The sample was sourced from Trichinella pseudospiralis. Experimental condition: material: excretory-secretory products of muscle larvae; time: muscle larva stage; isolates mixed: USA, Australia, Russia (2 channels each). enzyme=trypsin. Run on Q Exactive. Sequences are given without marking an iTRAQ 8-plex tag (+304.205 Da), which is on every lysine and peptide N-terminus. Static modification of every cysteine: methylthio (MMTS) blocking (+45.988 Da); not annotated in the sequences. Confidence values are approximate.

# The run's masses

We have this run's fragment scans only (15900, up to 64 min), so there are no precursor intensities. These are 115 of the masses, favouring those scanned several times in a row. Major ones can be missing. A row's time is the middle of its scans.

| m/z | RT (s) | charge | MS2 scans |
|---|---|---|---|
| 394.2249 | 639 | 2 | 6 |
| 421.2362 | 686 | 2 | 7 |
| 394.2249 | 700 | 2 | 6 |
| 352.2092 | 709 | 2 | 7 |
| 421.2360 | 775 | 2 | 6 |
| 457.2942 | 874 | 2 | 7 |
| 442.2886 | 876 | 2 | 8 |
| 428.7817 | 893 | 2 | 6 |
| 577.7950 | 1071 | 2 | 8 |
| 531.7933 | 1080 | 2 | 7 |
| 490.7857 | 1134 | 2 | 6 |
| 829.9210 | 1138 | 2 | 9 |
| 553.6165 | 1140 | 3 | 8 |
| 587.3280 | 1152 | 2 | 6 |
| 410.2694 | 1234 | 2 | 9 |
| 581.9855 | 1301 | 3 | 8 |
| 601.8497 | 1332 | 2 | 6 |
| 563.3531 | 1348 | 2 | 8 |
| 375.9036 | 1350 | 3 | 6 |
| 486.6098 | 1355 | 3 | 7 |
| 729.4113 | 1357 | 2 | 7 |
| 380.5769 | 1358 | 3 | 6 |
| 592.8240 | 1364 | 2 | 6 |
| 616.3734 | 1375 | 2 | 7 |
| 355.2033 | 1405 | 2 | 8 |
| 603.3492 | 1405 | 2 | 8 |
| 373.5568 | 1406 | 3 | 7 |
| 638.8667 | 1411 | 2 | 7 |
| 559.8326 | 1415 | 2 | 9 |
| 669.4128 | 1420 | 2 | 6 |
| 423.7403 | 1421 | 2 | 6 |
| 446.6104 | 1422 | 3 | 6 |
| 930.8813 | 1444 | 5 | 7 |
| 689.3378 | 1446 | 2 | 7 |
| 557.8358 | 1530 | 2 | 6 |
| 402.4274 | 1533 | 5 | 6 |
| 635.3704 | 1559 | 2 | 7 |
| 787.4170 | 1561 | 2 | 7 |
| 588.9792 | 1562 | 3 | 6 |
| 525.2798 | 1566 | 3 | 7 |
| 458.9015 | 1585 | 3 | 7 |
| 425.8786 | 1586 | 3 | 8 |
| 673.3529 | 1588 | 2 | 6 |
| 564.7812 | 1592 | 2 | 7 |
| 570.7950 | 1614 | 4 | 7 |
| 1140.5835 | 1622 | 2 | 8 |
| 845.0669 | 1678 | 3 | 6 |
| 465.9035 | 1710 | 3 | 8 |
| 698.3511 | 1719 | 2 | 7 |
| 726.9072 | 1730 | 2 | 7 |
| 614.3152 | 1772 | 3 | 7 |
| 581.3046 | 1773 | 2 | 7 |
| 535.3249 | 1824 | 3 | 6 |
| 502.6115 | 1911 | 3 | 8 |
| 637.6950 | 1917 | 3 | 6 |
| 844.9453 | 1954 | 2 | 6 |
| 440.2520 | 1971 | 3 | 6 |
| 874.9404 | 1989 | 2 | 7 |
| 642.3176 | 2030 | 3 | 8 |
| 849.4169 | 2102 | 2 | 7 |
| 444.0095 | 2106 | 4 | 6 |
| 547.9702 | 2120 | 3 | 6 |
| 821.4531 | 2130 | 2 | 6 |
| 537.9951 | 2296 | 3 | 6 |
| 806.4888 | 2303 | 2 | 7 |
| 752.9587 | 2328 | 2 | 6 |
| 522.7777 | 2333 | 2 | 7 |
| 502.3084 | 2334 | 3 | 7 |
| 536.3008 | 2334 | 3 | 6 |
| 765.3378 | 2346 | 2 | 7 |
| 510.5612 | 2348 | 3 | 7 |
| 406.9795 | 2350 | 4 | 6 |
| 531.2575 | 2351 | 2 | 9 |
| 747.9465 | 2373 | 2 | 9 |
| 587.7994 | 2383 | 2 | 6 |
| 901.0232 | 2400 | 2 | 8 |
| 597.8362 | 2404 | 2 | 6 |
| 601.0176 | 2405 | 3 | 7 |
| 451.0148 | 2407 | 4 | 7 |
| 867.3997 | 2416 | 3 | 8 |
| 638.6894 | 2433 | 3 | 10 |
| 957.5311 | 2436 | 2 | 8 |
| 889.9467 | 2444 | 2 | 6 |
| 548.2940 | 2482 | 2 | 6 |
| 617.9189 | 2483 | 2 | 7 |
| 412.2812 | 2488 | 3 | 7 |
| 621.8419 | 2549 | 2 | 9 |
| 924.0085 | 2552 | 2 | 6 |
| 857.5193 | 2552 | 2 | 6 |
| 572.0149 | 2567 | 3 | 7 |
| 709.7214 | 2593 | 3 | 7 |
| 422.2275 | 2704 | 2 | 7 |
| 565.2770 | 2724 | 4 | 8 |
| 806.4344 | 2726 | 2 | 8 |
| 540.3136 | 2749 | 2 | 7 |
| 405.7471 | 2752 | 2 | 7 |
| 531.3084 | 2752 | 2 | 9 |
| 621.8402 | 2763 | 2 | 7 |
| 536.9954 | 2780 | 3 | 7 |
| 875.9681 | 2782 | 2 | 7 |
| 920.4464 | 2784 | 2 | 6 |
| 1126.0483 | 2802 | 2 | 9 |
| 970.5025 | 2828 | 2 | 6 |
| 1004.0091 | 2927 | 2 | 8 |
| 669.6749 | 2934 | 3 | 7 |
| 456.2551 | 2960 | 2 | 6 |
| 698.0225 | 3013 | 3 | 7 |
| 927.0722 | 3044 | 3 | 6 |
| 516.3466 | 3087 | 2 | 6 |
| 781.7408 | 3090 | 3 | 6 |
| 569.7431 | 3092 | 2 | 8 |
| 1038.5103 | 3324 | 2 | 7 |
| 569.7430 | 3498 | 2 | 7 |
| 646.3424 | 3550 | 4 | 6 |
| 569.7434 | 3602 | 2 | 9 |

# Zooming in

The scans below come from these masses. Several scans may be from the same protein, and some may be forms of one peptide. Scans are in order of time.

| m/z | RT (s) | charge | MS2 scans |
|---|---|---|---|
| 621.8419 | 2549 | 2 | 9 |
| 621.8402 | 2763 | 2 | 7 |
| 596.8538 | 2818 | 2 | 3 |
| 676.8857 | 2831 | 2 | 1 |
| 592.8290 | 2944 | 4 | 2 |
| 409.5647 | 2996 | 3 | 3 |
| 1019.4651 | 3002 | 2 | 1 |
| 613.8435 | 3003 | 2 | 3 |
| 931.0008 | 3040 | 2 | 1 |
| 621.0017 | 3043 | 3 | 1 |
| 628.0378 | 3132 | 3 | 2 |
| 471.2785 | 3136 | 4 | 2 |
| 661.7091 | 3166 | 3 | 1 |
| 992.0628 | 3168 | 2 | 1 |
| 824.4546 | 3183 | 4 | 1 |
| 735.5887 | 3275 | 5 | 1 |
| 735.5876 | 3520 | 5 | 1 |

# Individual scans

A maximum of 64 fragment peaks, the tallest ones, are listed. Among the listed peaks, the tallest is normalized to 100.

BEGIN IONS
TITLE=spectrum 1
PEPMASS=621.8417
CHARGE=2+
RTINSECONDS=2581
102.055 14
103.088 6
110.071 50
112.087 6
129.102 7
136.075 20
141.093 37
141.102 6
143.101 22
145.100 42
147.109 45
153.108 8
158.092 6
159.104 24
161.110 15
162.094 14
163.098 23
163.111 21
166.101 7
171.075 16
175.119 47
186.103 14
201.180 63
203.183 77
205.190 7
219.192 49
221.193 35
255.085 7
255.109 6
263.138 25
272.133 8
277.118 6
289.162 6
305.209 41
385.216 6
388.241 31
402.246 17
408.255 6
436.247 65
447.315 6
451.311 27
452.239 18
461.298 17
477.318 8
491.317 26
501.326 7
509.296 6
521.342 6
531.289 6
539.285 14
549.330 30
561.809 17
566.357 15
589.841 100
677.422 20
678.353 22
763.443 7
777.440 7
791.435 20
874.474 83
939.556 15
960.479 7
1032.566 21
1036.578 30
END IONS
Assigned peaks: 175.119 (y1); 289.162 (y2); 402.246 (y3); 531.289 (y4); 678.353 (y5); 791.435 (y6); 452.239 (b1); 158.092 (y1-NH3); 272.133 (y2-NH3); 385.216 (y3-NH3); 777.440 (b4-CH4SO); 589.841 (precursor-CH4SO++); 102.055 (imm(E)); 112.087 (imm(R-NH3))
Ranked matches:
  M[Oxidation]IFELNR [90%]
Protein: a variant or close relative of RWD domain-containing protein 2B (Rwdd2b, A0A0V1G5Q5)

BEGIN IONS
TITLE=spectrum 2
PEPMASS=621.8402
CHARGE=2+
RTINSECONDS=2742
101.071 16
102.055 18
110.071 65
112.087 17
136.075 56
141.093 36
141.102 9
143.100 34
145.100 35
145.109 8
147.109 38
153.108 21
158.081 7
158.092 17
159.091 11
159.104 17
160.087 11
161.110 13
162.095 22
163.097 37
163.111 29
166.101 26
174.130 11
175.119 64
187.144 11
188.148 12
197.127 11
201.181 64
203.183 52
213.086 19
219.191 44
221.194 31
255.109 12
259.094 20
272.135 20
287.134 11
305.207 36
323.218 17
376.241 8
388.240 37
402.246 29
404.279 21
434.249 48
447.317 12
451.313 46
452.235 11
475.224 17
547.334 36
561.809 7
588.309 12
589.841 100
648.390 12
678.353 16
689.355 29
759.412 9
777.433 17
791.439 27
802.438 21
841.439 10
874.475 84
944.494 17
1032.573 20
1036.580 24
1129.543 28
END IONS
Same precursor as scan 1, but 3 min later. The peaks in common include that scan's y1, y3, y5 and y6.
Assigned peaks: 175.119 (y1); 402.246 (y3); 678.353 (y5); 791.439 (y6); 841.439 (b4); 158.092 (y1-NH3); 272.135 (y2-NH3); 589.841 (precursor-CH4SO++); 102.055 (imm(E)); 112.087 (imm(R-NH3))
Ranked matches:
  M[Oxidation]IFELNR [90%]
Protein: a variant or close relative of RWD domain-containing protein 2B (Rwdd2b, A0A0V1G5Q5)

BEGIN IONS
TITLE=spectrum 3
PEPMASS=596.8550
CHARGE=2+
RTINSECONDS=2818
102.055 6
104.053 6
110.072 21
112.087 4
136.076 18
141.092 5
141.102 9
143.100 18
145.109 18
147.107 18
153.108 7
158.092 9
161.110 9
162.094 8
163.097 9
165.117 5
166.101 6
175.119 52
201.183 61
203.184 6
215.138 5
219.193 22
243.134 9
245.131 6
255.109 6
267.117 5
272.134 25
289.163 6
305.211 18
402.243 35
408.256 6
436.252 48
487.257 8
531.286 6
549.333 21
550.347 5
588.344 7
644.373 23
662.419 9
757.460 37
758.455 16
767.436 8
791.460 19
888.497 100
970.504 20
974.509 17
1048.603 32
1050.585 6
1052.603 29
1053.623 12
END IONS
Assigned peaks: 175.119 (y1); 289.163 (y2); 402.243 (y3); 531.286 (y4); 644.373 (y5); 757.460 (y6); 436.252 (b1); 549.333 (b2); 662.419 (b3); 791.460 (b4); 158.092 (y1-NH3); 272.134 (y2-NH3); 408.256 (a1); 588.344 (precursor-NH3++); 102.055 (imm(E)); 104.053 (imm(M)); 112.087 (imm(R-NH3)); 305.211 (cleaved tag)
Ranked matches:
  MILELNR [99%]
Protein: RWD domain-containing protein 2B (Rwdd2b, A0A0V1G5Q5)

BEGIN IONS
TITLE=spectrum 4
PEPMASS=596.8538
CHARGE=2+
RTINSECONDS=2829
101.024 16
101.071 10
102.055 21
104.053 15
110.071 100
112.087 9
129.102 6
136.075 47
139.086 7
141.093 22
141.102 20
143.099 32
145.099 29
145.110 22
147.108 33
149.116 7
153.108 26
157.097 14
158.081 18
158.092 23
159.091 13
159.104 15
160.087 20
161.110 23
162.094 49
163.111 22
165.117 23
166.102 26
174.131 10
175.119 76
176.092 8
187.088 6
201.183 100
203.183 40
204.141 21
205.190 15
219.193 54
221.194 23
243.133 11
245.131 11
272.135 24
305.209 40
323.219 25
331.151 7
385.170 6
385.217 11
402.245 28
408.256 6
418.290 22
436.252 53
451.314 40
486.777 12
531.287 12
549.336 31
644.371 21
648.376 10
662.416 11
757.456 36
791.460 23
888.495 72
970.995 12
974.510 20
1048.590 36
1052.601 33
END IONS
The same precursor as scan 3 and at about the same time. The peaks in common include that scan's b2, b3, b4, y1, y3, y4, y5 and y6.
Assigned peaks: 175.119 (y1); 402.245 (y3); 531.287 (y4); 644.371 (y5); 757.456 (y6); 436.252 (b1); 549.336 (b2); 662.416 (b3); 791.460 (b4); 158.092 (y1-NH3); 272.135 (y2-NH3); 385.217 (y3-NH3); 408.256 (a1); 102.055 (imm(E)); 104.053 (imm(M)); 112.087 (imm(R-NH3)); 305.209 (cleaved tag)
Ranked matches:
  MILELNR [98%]
Protein: RWD domain-containing protein 2B (Rwdd2b, A0A0V1G5Q5)

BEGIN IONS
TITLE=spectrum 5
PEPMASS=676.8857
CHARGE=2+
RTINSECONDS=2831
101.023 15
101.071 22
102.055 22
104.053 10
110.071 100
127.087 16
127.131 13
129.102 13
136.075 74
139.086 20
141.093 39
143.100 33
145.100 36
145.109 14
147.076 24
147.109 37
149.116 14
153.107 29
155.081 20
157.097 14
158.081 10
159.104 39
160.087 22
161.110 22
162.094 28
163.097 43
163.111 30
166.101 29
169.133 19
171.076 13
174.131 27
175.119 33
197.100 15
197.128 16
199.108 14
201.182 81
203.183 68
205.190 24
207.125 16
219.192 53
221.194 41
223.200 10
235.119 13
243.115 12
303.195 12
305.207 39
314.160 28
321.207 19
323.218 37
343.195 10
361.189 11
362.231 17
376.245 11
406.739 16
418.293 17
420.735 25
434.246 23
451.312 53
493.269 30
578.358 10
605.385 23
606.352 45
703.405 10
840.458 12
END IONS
Assigned peaks: 147.076 (y1); 343.195 (y3); 362.231 (b1); 493.269 (b2); 606.352 (b3); 703.405 (b4); 840.458 (b5); 420.735 (b5++); 578.358 (a3); 101.071 (imm(Q)); 104.053 (imm(M)); 110.071 (imm(H)); 305.207 (cleaved tag)
Ranked matches:
  GMLPHLGPVQ [65%]
Protein: RWD domain-containing protein 2B (Rwdd2b, A0A0V1G5Q5), if the peptide is right

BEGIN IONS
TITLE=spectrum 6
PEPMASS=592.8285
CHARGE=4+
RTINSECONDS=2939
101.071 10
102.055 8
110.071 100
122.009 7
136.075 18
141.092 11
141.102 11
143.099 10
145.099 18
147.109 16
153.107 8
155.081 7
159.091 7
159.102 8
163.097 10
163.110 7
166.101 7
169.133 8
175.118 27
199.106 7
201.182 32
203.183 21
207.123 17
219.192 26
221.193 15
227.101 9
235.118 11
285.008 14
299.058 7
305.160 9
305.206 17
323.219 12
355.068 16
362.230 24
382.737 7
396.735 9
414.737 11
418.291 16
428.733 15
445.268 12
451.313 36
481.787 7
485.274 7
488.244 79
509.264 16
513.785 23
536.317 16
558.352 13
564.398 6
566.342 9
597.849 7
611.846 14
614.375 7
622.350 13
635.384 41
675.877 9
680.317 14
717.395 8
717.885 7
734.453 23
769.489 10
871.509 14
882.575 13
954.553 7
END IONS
Assigned peaks: 175.118 (y1); 536.317 (y4); 635.384 (y5); 734.453 (y6); 871.509 (y7); 362.230 (b1); 509.264 (b2); 622.350 (b3); 428.733 (b5++); 485.274 (b6++); 513.785 (b7++); 611.846 (b9++); 675.877 (b10++); 305.160 (y2-NH3); 445.268 (b2-CH4SO); 558.352 (b3-CH4SO); 101.071 (imm(Q)); 110.071 (imm(H))
Ranked matches:
  GM[Oxidation]LPHLGPVQM[Oxidation]HVVTIFR [99%]
Protein: RWD domain-containing protein 2B (Rwdd2b, A0A0V1G5Q5)

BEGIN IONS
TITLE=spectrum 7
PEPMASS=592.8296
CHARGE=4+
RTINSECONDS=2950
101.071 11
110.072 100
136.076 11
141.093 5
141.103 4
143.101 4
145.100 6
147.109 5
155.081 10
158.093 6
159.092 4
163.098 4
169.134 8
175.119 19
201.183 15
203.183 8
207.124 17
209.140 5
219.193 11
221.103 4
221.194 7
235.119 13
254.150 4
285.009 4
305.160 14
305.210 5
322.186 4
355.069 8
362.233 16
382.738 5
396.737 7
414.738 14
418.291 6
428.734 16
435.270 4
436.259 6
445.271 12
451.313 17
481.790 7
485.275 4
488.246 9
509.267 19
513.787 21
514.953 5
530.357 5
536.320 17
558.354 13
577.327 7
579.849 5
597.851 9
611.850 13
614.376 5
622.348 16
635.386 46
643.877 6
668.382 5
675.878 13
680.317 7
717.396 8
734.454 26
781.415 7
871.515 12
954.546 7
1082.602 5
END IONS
Same precursor as scan 6 and at about the same time. Recurring here: that scan's b7++, b9++, b10++, y1, y4, y5, y6 and y7.
Assigned peaks: 175.119 (y1); 322.186 (y2); 435.270 (y3); 536.320 (y4); 635.386 (y5); 734.454 (y6); 871.515 (y7); 436.259 (y7++); 362.233 (b1); 509.267 (b2); 622.348 (b3); 428.734 (b5++); 485.275 (b6++); 513.787 (b7++); 611.850 (b9++); 675.878 (b10++); 158.093 (y1-NH3); 305.160 (y2-NH3); 954.546 (y8-CH4SO); 1082.602 (y9-CH4SO); 445.271 (b2-CH4SO); 558.354 (b3-CH4SO); 155.081 (internal GP); 207.124 (internal PH-CO); 235.119 (internal PH); 254.150 (internal GPV); 101.071 (imm(Q)); 110.072 (imm(H)); 305.210 (cleaved tag)
Ranked matches:
  GM[Oxidation]LPHLGPVQM[Oxidation]HVVTIFR [99%]
Protein: RWD domain-containing protein 2B (Rwdd2b, A0A0V1G5Q5)

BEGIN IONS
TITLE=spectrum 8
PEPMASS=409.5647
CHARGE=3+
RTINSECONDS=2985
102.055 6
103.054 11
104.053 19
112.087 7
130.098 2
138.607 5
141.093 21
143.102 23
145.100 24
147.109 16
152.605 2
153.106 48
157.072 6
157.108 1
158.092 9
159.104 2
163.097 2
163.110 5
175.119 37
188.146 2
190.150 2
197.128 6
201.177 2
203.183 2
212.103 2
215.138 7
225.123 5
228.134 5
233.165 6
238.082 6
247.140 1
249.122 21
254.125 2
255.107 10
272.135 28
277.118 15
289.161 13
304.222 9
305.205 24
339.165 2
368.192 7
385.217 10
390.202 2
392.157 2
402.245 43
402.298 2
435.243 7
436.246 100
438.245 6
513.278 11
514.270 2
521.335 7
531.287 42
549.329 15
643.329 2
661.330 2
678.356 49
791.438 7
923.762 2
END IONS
Compared with scan 2, the neutral mass is about 15.99 Da lighter. The peaks in common include that scan's y1, y3, y5 and y6.
Assigned peaks: 175.119 (y1); 289.161 (y2); 402.245 (y3); 531.287 (y4); 678.356 (y5); 791.438 (y6); 157.108 (y1-H2O); 158.092 (y1-NH3); 272.135 (y2-NH3); 385.217 (y3-NH3); 513.278 (y4-H2O); 661.330 (y5-NH3); 228.134 (internal LN); 249.122 (internal FE-CO); 277.118 (internal FE); 390.202 (internal IFE); 102.055 (imm(E)); 104.053 (imm(M)); 112.087 (imm(R-NH3))
Ranked matches:
  MIFELNR [99%]
Protein: a variant or close relative of RWD domain-containing protein 2B (Rwdd2b, A0A0V1G5Q5)

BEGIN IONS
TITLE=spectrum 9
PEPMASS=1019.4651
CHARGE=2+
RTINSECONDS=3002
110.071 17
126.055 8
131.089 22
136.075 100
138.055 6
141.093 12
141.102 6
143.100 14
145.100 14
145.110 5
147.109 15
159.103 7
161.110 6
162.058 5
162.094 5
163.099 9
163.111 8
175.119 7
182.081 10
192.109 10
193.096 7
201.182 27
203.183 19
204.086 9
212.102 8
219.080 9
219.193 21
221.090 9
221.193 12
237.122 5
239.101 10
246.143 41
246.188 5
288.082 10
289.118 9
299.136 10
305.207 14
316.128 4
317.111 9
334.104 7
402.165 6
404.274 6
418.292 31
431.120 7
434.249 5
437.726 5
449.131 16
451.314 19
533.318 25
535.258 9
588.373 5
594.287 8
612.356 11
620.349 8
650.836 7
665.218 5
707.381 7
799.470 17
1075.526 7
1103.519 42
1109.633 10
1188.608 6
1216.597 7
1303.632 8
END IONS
Assigned peaks: no assignments
Ranked matches: no peptide assigned

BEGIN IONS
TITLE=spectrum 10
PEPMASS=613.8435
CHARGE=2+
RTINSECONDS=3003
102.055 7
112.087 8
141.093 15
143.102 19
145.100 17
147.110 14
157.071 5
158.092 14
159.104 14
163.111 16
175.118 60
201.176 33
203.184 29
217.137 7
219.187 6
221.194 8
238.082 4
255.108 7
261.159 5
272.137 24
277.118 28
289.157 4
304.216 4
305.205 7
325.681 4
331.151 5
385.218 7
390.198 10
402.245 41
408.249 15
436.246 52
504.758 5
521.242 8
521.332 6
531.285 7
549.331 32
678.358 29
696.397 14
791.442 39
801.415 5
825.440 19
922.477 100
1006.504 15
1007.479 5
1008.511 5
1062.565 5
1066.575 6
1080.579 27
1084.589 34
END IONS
The same neutral mass as scan 8, at another charge and at about the same time. Recurring here: that scan's y1, y2, y3, y4, y5 and y6.
Assigned peaks: 175.118 (y1); 289.157 (y2); 402.245 (y3); 531.285 (y4); 678.358 (y5); 791.442 (y6); 436.246 (b1); 549.331 (b2); 696.397 (b3); 825.440 (b4); 158.092 (y1-NH3); 272.137 (y2-NH3); 385.218 (y3-NH3); 408.249 (a1); 521.332 (a2); 261.159 (internal IF); 277.118 (internal FE); 390.198 (internal IFE); 102.055 (imm(E)); 112.087 (imm(R-NH3))
Ranked matches:
  MIFELNR [99%]
Protein: a variant or close relative of RWD domain-containing protein 2B (Rwdd2b, A0A0V1G5Q5)

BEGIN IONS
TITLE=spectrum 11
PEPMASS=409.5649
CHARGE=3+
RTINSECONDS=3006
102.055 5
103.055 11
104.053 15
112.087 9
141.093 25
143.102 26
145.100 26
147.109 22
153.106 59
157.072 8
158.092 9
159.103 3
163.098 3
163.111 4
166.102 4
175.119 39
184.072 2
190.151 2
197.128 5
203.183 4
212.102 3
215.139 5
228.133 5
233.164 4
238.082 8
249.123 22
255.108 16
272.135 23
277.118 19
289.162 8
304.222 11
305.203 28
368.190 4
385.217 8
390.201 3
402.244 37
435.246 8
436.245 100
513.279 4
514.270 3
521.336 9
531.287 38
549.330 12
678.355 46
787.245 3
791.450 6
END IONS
Same neutral mass as scan 10, at another charge and at about the same time. Recurring here: scan 10's b2, y1, y2, y3, y4 and y5.
Assigned peaks: 175.119 (y1); 289.162 (y2); 402.244 (y3); 531.287 (y4); 678.355 (y5); 549.330 (b2); 158.092 (y1-NH3); 272.135 (y2-NH3); 385.217 (y3-NH3); 513.279 (y4-H2O); 521.336 (a2); 228.133 (internal LN); 249.123 (internal FE-CO); 277.118 (internal FE); 390.201 (internal IFE); 102.055 (imm(E)); 104.053 (imm(M)); 112.087 (imm(R-NH3))
Ranked matches:
  MIFELNR [99%]
Protein: a variant or close relative of RWD domain-containing protein 2B (Rwdd2b, A0A0V1G5Q5)

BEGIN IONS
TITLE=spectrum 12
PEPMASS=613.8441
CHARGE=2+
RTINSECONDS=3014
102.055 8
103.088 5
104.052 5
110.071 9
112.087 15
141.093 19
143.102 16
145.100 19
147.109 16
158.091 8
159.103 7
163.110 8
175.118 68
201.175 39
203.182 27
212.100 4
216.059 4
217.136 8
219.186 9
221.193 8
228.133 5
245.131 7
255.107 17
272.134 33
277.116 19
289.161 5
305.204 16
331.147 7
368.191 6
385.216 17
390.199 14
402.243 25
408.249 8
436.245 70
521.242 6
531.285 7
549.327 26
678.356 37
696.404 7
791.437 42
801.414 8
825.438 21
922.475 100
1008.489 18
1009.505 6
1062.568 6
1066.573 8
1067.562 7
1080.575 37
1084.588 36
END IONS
Same neutral mass as scan 11, in a different charge state and at about the same time. Recurring here: scan 11's b2, y1, y2, y3, y4 and y5.
Assigned peaks: 175.118 (y1); 289.161 (y2); 402.243 (y3); 531.285 (y4); 678.356 (y5); 791.437 (y6); 436.245 (b1); 549.327 (b2); 696.404 (b3); 825.438 (b4); 158.091 (y1-NH3); 272.134 (y2-NH3); 385.216 (y3-NH3); 408.249 (a1); 228.133 (internal LN); 277.116 (internal FE); 390.199 (internal IFE); 102.055 (imm(E)); 104.052 (imm(M)); 112.087 (imm(R-NH3))
Ranked matches:
  MIFELNR [99%]
Protein: a variant or close relative of RWD domain-containing protein 2B (Rwdd2b, A0A0V1G5Q5)

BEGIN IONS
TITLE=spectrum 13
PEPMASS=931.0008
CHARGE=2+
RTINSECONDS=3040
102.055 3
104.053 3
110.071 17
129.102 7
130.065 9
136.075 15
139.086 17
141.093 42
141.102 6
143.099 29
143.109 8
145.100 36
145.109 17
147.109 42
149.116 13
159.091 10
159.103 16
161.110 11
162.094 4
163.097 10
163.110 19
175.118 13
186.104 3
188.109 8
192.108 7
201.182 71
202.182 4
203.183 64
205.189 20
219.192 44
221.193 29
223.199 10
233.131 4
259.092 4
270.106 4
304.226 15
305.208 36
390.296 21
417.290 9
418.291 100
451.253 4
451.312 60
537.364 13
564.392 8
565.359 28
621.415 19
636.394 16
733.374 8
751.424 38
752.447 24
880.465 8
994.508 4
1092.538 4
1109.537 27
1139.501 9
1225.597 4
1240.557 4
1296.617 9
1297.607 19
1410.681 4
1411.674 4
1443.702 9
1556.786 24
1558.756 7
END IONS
Assigned peaks: 451.312 (y1); 564.392 (y2); 621.415 (y3); 752.447 (y4); 1225.597 (y8); 1296.617 (y9); 1443.702 (y10); 418.291 (b1); 565.359 (b2); 636.394 (b3); 751.424 (b4); 880.465 (b5); 994.508 (b6); 1109.537 (b7); 1240.557 (b8); 1297.607 (b9); 1410.681 (b10); 1092.538 (y7-H2O); 390.296 (a1); 537.364 (a2); 102.055 (imm(E)); 104.053 (imm(M)); 305.208 (cleaved tag); 1411.674 (b10 isotope)
Ranked matches:
  LFADENDMGLK [99%]
Protein: Calreticulin (CALR, A0A0V0Y9M3)

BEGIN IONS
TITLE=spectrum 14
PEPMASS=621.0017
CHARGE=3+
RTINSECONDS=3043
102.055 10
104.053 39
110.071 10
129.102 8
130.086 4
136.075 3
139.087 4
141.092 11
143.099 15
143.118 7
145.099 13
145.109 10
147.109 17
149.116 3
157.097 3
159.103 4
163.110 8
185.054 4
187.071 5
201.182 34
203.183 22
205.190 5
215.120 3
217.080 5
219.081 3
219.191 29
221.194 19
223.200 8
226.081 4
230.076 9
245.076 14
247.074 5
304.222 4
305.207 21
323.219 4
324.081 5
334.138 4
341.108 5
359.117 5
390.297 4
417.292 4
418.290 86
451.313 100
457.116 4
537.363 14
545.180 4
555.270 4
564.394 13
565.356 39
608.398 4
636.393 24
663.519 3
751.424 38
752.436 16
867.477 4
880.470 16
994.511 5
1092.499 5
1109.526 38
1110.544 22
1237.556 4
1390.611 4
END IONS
The same neutral mass as scan 13, in a different charge state and at about the same time. Shared peaks include that scan's b2, b3, b4, b5, b6, b7, y1 and y2.
Assigned peaks: 451.313 (y1); 564.394 (y2); 867.477 (y5); 418.290 (b1); 565.356 (b2); 636.393 (b3); 751.424 (b4); 880.470 (b5); 994.511 (b6); 1109.526 (b7); 1092.499 (b7-NH3); 390.297 (a1); 537.363 (a2); 608.398 (a3); 187.071 (internal AD); 217.080 (internal DE-CO); 230.076 (internal ND); 245.076 (internal DE); 359.117 (internal DEN); 102.055 (imm(E)); 104.053 (imm(M)); 305.207 (cleaved tag)
Ranked matches:
  LFADENDMGLK [99%]
Protein: Calreticulin (CALR, A0A0V0Y9M3)

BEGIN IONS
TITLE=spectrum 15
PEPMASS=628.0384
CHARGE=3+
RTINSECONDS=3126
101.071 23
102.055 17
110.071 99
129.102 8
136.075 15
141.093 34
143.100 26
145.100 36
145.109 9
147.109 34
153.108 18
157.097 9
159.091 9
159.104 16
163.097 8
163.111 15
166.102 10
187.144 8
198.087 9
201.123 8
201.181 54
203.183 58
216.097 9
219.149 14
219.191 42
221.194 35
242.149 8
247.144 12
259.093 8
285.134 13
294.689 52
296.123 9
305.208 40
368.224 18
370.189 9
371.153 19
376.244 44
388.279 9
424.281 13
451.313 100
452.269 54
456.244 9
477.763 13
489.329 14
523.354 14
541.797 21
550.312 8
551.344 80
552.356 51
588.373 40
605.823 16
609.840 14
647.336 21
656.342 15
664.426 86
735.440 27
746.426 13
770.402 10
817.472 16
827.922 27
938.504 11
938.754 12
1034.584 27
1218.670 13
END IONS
Assigned peaks: 451.313 (y1); 588.373 (y2); 294.689 (y2++); 735.440 (y3); 368.224 (y3++); 1218.670 (y8); 609.840 (y8++); 452.269 (b1); 551.344 (b2); 664.426 (b3); 1034.584 (b7); 424.281 (a1); 523.354 (a2); 371.153 (internal PSEG); 102.055 (imm(E)); 110.071 (imm(H)); 305.208 (cleaved tag)
Ranked matches:
  FVLPSEGIFHK [99%]
Protein: RWD domain-containing protein 2B (Rwdd2b, A0A0V1G5Q5)

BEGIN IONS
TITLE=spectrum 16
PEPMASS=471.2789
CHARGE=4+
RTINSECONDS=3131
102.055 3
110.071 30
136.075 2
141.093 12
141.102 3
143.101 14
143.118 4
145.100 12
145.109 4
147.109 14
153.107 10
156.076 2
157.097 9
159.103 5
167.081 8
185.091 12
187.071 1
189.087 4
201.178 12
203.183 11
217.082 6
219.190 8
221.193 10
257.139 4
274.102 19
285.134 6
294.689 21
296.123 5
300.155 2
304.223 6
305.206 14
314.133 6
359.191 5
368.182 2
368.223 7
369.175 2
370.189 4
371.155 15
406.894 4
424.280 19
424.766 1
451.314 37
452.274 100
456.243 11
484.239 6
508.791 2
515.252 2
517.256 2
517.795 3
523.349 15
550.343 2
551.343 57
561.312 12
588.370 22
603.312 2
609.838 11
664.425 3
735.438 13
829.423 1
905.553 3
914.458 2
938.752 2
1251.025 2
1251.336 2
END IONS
Same neutral mass as scan 15, at another charge and at about the same time. The peaks in common include scan 15's b2, b3, y1, y2, y2++, y3, y3++ and y8++.
Assigned peaks: 451.314 (y1); 588.370 (y2); 294.689 (y2++); 735.438 (y3); 368.223 (y3++); 424.766 (y4++); 905.553 (y5); 517.795 (y6++); 561.312 (y7++); 609.838 (y8++); 406.894 (y8+++); 452.274 (b1); 551.343 (b2); 664.425 (b3); 508.791 (y6-H2O++); 424.280 (a1); 523.349 (a2); 157.097 (internal PS-CO); 167.081 (internal PS-H2O); 185.091 (internal PS); 187.071 (internal EG); 189.087 (internal SE-CO); 217.082 (internal SE); 257.139 (internal FH-CO); 274.102 (internal SEG); 285.134 (internal FH); 296.123 (internal PSE-H2O); 300.155 (internal EGI); 314.133 (internal PSE); 371.155 (internal PSEG); 484.239 (internal PSEGI); 102.055 (imm(E)); 110.071 (imm(H))
Ranked matches:
  FVLPSEGIFHK [99%]
Protein: RWD domain-containing protein 2B (Rwdd2b, A0A0V1G5Q5)

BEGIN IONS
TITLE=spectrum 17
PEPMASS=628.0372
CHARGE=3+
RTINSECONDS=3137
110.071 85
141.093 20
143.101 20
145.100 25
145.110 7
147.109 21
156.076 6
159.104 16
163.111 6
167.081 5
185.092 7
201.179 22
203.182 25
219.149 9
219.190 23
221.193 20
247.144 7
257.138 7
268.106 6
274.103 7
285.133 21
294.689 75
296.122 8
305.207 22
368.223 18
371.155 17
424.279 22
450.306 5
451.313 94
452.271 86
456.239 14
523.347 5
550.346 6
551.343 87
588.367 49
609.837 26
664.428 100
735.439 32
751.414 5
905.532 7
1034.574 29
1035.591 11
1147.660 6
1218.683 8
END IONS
The same neutral mass as scan 16, at another charge and at about the same time. The peaks in common include that scan's b3, y1, y2, y2++, y3, y3++, y5 and y8++.
Assigned peaks: 451.313 (y1); 588.367 (y2); 294.689 (y2++); 735.439 (y3); 368.223 (y3++); 905.532 (y5); 1218.683 (y8); 609.837 (y8++); 452.271 (b1); 551.343 (b2); 664.428 (b3); 1034.574 (b7); 1147.660 (b8); 424.279 (a1); 523.347 (a2); 167.081 (internal PS-H2O); 185.092 (internal PS); 257.138 (internal FH-CO); 274.103 (internal SEG); 285.133 (internal FH); 371.155 (internal PSEG); 110.071 (imm(H))
Ranked matches:
  FVLPSEGIFHK [99%]
Protein: RWD domain-containing protein 2B (Rwdd2b, A0A0V1G5Q5)

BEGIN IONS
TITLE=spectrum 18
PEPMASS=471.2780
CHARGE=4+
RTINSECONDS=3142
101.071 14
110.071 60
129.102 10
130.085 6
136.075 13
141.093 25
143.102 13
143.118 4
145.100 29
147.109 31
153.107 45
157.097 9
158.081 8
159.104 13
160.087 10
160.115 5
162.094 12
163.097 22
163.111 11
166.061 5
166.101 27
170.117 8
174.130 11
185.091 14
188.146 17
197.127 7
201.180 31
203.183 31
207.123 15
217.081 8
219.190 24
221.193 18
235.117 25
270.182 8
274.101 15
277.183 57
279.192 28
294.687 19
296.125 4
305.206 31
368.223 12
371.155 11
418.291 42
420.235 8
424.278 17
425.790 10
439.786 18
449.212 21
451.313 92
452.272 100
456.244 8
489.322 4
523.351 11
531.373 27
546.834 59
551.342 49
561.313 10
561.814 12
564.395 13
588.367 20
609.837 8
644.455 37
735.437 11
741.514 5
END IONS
Same precursor as scan 16 and at about the same time. The peaks in common include scan 16's b2, y1, y2, y2++, y3, y3++, y7++ and y8++.
Assigned peaks: 451.313 (y1); 588.367 (y2); 294.687 (y2++); 735.437 (y3); 368.223 (y3++); 561.313 (y7++); 609.837 (y8++); 452.272 (b1); 551.342 (b2); 424.278 (a1); 523.351 (a2); 274.101 (internal SEG); 110.071 (imm(H)); 561.814 (y7++ isotope)
Ranked matches:
  FVLPSEGIFHK [99%]
Protein: RWD domain-containing protein 2B (Rwdd2b, A0A0V1G5Q5)

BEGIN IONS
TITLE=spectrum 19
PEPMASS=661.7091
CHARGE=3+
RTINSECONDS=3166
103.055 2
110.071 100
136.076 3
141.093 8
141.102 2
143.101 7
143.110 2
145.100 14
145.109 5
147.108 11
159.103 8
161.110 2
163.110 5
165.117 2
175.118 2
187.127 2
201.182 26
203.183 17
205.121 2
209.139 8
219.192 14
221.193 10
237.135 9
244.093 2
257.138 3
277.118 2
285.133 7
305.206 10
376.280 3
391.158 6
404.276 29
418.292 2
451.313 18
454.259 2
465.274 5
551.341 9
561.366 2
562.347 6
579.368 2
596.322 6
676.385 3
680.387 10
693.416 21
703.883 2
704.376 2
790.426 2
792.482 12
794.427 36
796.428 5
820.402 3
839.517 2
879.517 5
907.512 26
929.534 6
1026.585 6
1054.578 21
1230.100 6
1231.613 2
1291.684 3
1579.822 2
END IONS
Assigned peaks: 451.313 (y1); 579.368 (y2); 693.416 (y3); 792.482 (y4); 929.534 (y5); 465.274 (y5++); 1579.822 (y10); 790.426 (y10++); 404.276 (b1); 551.341 (b2); 680.387 (b3); 794.427 (b4); 907.512 (b5); 1054.578 (b6); 596.322 (b7++); 562.347 (y2-NH3); 676.385 (y3-NH3); 376.280 (a1); 879.517 (a5); 1026.585 (a6); 209.139 (internal HV-CO); 237.135 (internal HV); 244.093 (internal EN); 257.138 (internal FH-CO); 277.118 (internal FE); 285.133 (internal FH); 391.158 (internal FEN); 110.071 (imm(H))
Ranked matches:
  VFENLFHVNQK [99%]
Protein: Uncharacterized protein (T4A_10950, A0A0V0Y950)

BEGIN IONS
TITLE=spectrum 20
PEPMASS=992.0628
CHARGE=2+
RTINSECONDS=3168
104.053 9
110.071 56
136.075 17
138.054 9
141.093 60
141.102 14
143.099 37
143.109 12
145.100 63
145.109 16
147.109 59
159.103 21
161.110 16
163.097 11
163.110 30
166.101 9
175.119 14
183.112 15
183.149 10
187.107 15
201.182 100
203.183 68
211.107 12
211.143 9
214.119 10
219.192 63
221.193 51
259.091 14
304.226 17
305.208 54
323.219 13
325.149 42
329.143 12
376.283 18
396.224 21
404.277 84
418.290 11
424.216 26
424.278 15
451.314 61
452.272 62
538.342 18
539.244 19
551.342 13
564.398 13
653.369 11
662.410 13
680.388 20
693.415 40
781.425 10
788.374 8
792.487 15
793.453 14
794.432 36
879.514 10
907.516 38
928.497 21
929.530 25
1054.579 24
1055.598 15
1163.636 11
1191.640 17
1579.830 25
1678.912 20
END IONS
Same neutral mass as scan 19, at another charge and at about the same time. Recurring here: scan 19's b4, b5, b6, y1, y3, y4, y5 and y10.
Assigned peaks: 451.314 (y1); 693.415 (y3); 792.487 (y4); 929.530 (y5); 1579.830 (y10); 404.277 (b1); 551.342 (b2); 680.388 (b3); 794.432 (b4); 907.516 (b5); 1054.579 (b6); 1191.640 (b7); 781.425 (y10-H2O++); 376.283 (a1); 879.514 (a5); 1163.636 (a7); 110.071 (imm(H))
Ranked matches:
  VFENLFHVNQK [99%]
Protein: Uncharacterized protein (T4A_10950, A0A0V0Y950)

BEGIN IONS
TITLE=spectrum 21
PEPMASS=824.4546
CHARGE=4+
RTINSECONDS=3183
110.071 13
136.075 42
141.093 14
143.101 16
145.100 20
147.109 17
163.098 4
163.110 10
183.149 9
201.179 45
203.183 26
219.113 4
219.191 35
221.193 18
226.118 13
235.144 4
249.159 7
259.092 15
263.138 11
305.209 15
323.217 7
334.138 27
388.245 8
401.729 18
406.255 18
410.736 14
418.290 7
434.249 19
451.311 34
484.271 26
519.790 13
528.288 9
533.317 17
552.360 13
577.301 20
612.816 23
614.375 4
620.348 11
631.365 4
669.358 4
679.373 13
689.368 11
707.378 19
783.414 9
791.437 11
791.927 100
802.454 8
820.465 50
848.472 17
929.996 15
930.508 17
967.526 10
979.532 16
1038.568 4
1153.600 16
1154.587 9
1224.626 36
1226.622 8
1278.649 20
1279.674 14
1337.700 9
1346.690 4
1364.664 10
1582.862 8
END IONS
Assigned peaks: 451.311 (y1); 791.437 (y4); 679.373 (y9++); 1582.862 (y11); 791.927 (y11++); 528.288 (y11+++); 848.472 (y12++); 929.996 (y13++); 979.532 (y14++); 434.249 (b1); 533.317 (b2); 620.348 (b3); 707.378 (b4); 820.465 (b5); 967.526 (b6); 1038.568 (b7); 1153.600 (b8); 1224.626 (b9); 1337.700 (b10); 783.414 (y11-NH3++); 689.368 (b4-H2O); 802.454 (b5-H2O); 406.255 (a1); 219.113 (internal FA); 226.118 (internal PQ); 235.144 (internal VY-CO); 263.138 (internal VY); 334.138 (internal FAD); 136.075 (imm(Y)); 305.209 (cleaved tag)
Ranked matches:
  EVSSLFADAIVYIPQGQRPQPNEK [99%]
Protein: RWD domain-containing protein 2B (Rwdd2b, A0A0V1G5Q5)

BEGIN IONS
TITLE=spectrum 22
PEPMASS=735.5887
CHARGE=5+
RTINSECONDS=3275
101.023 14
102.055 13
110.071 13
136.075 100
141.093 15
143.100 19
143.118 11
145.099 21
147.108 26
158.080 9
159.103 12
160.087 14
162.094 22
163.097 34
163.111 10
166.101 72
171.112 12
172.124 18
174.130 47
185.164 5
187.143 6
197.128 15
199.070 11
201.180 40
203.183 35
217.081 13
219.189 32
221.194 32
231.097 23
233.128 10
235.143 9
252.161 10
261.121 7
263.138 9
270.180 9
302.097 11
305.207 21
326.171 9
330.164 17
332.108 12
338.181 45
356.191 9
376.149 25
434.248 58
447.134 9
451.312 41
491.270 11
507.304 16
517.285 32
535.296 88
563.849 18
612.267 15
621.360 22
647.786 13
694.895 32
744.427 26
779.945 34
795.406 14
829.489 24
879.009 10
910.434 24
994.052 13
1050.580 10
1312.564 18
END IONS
Assigned peaks: 451.312 (y1); 563.849 (y4++); 621.360 (y5++); 694.895 (y6++); 744.427 (y7++); 779.945 (y8++); 879.009 (y10++); 994.052 (y12++); 434.248 (b1); 535.296 (b2); 795.406 (b4); 910.434 (b5); 1312.564 (b9); 517.285 (b2-H2O); 507.304 (a2); 102.055 (imm(E)); 136.075 (imm(Y)); 305.207 (cleaved tag)
Ranked matches:
  ETPYDTDDAYVITEVVAVFDENKK [99%]
Protein: RWD domain-containing protein 2B (Rwdd2b, A0A0V1G5Q5)

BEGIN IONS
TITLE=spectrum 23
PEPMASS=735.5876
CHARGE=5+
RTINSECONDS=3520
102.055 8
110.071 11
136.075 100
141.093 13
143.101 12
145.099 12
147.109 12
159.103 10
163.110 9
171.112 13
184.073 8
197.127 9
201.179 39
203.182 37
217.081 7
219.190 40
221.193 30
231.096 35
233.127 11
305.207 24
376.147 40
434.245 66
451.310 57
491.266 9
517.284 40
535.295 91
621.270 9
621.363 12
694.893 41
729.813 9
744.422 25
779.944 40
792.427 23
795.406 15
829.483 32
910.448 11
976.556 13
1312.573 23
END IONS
Same precursor as scan 22, but 4 min later. Shared peaks include scan 22's b4, b5, b9, y1, y5++, y6++, y7++ and y8++.
Assigned peaks: 451.310 (y1); 621.363 (y5++); 694.893 (y6++); 744.422 (y7++); 779.944 (y8++); 829.483 (y9++); 434.245 (b1); 535.295 (b2); 795.406 (b4); 910.448 (b5); 1312.573 (b9); 517.284 (b2-H2O); 171.112 (internal VA); 217.081 (internal DT); 231.096 (internal TE); 376.147 (internal PYD); 102.055 (imm(E)); 136.075 (imm(Y)); 305.207 (cleaved tag)
Ranked matches:
  ETPYDTDDAYVITEVVAVFDENKK [90%]
Protein: RWD domain-containing protein 2B (Rwdd2b, A0A0V1G5Q5)

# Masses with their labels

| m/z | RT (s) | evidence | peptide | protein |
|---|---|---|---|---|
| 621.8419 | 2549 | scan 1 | M[Oxidation]IFELNR | a variant or close relative of Rwdd2b |
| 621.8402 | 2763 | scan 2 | M[Oxidation]IFELNR | a variant or close relative of Rwdd2b |
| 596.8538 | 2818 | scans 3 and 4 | MILELNR | Rwdd2b |
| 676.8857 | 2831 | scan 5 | GMLPHLGPVQ (uncertain) | Rwdd2b, if the peptide is right |
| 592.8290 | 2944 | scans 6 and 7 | GM[Oxidation]LPHLGPVQM[Oxidation]HVVTIFR | Rwdd2b |
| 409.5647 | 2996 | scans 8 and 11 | MIFELNR | a variant or close relative of Rwdd2b |
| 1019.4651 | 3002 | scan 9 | unassigned | - |
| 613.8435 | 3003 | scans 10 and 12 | MIFELNR | a variant or close relative of Rwdd2b |
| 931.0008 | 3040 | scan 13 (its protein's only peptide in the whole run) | LFADENDMGLK | CALR (rests on one peptide) |
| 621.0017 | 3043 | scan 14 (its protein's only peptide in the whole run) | LFADENDMGLK | CALR (rests on one peptide) |
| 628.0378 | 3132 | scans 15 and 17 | FVLPSEGIFHK | Rwdd2b |
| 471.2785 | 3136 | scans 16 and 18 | FVLPSEGIFHK | Rwdd2b |
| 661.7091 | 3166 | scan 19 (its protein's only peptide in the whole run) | VFENLFHVNQK | Uncharacterized protein (A0A0V0Y950) (rests on one peptide) |
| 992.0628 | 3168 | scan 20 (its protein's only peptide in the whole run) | VFENLFHVNQK | Uncharacterized protein (A0A0V0Y950) (rests on one peptide) |
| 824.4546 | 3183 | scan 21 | EVSSLFADAIVYIPQGQRPQPNEK | Rwdd2b |
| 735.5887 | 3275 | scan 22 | ETPYDTDDAYVITEVVAVFDENKK | Rwdd2b |
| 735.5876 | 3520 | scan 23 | ETPYDTDDAYVITEVVAVFDENKK | Rwdd2b |

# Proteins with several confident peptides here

- Scans 1, 2, 3, 4, 6, 7, 8, 10, 11, 12, 15, 16, 17, 18, 21, 22 and 23: 6 peptides of RWD domain-containing protein 2B (Rwdd2b, A0A0V1G5Q5) or of its close relatives. Scan 5 may belong here too.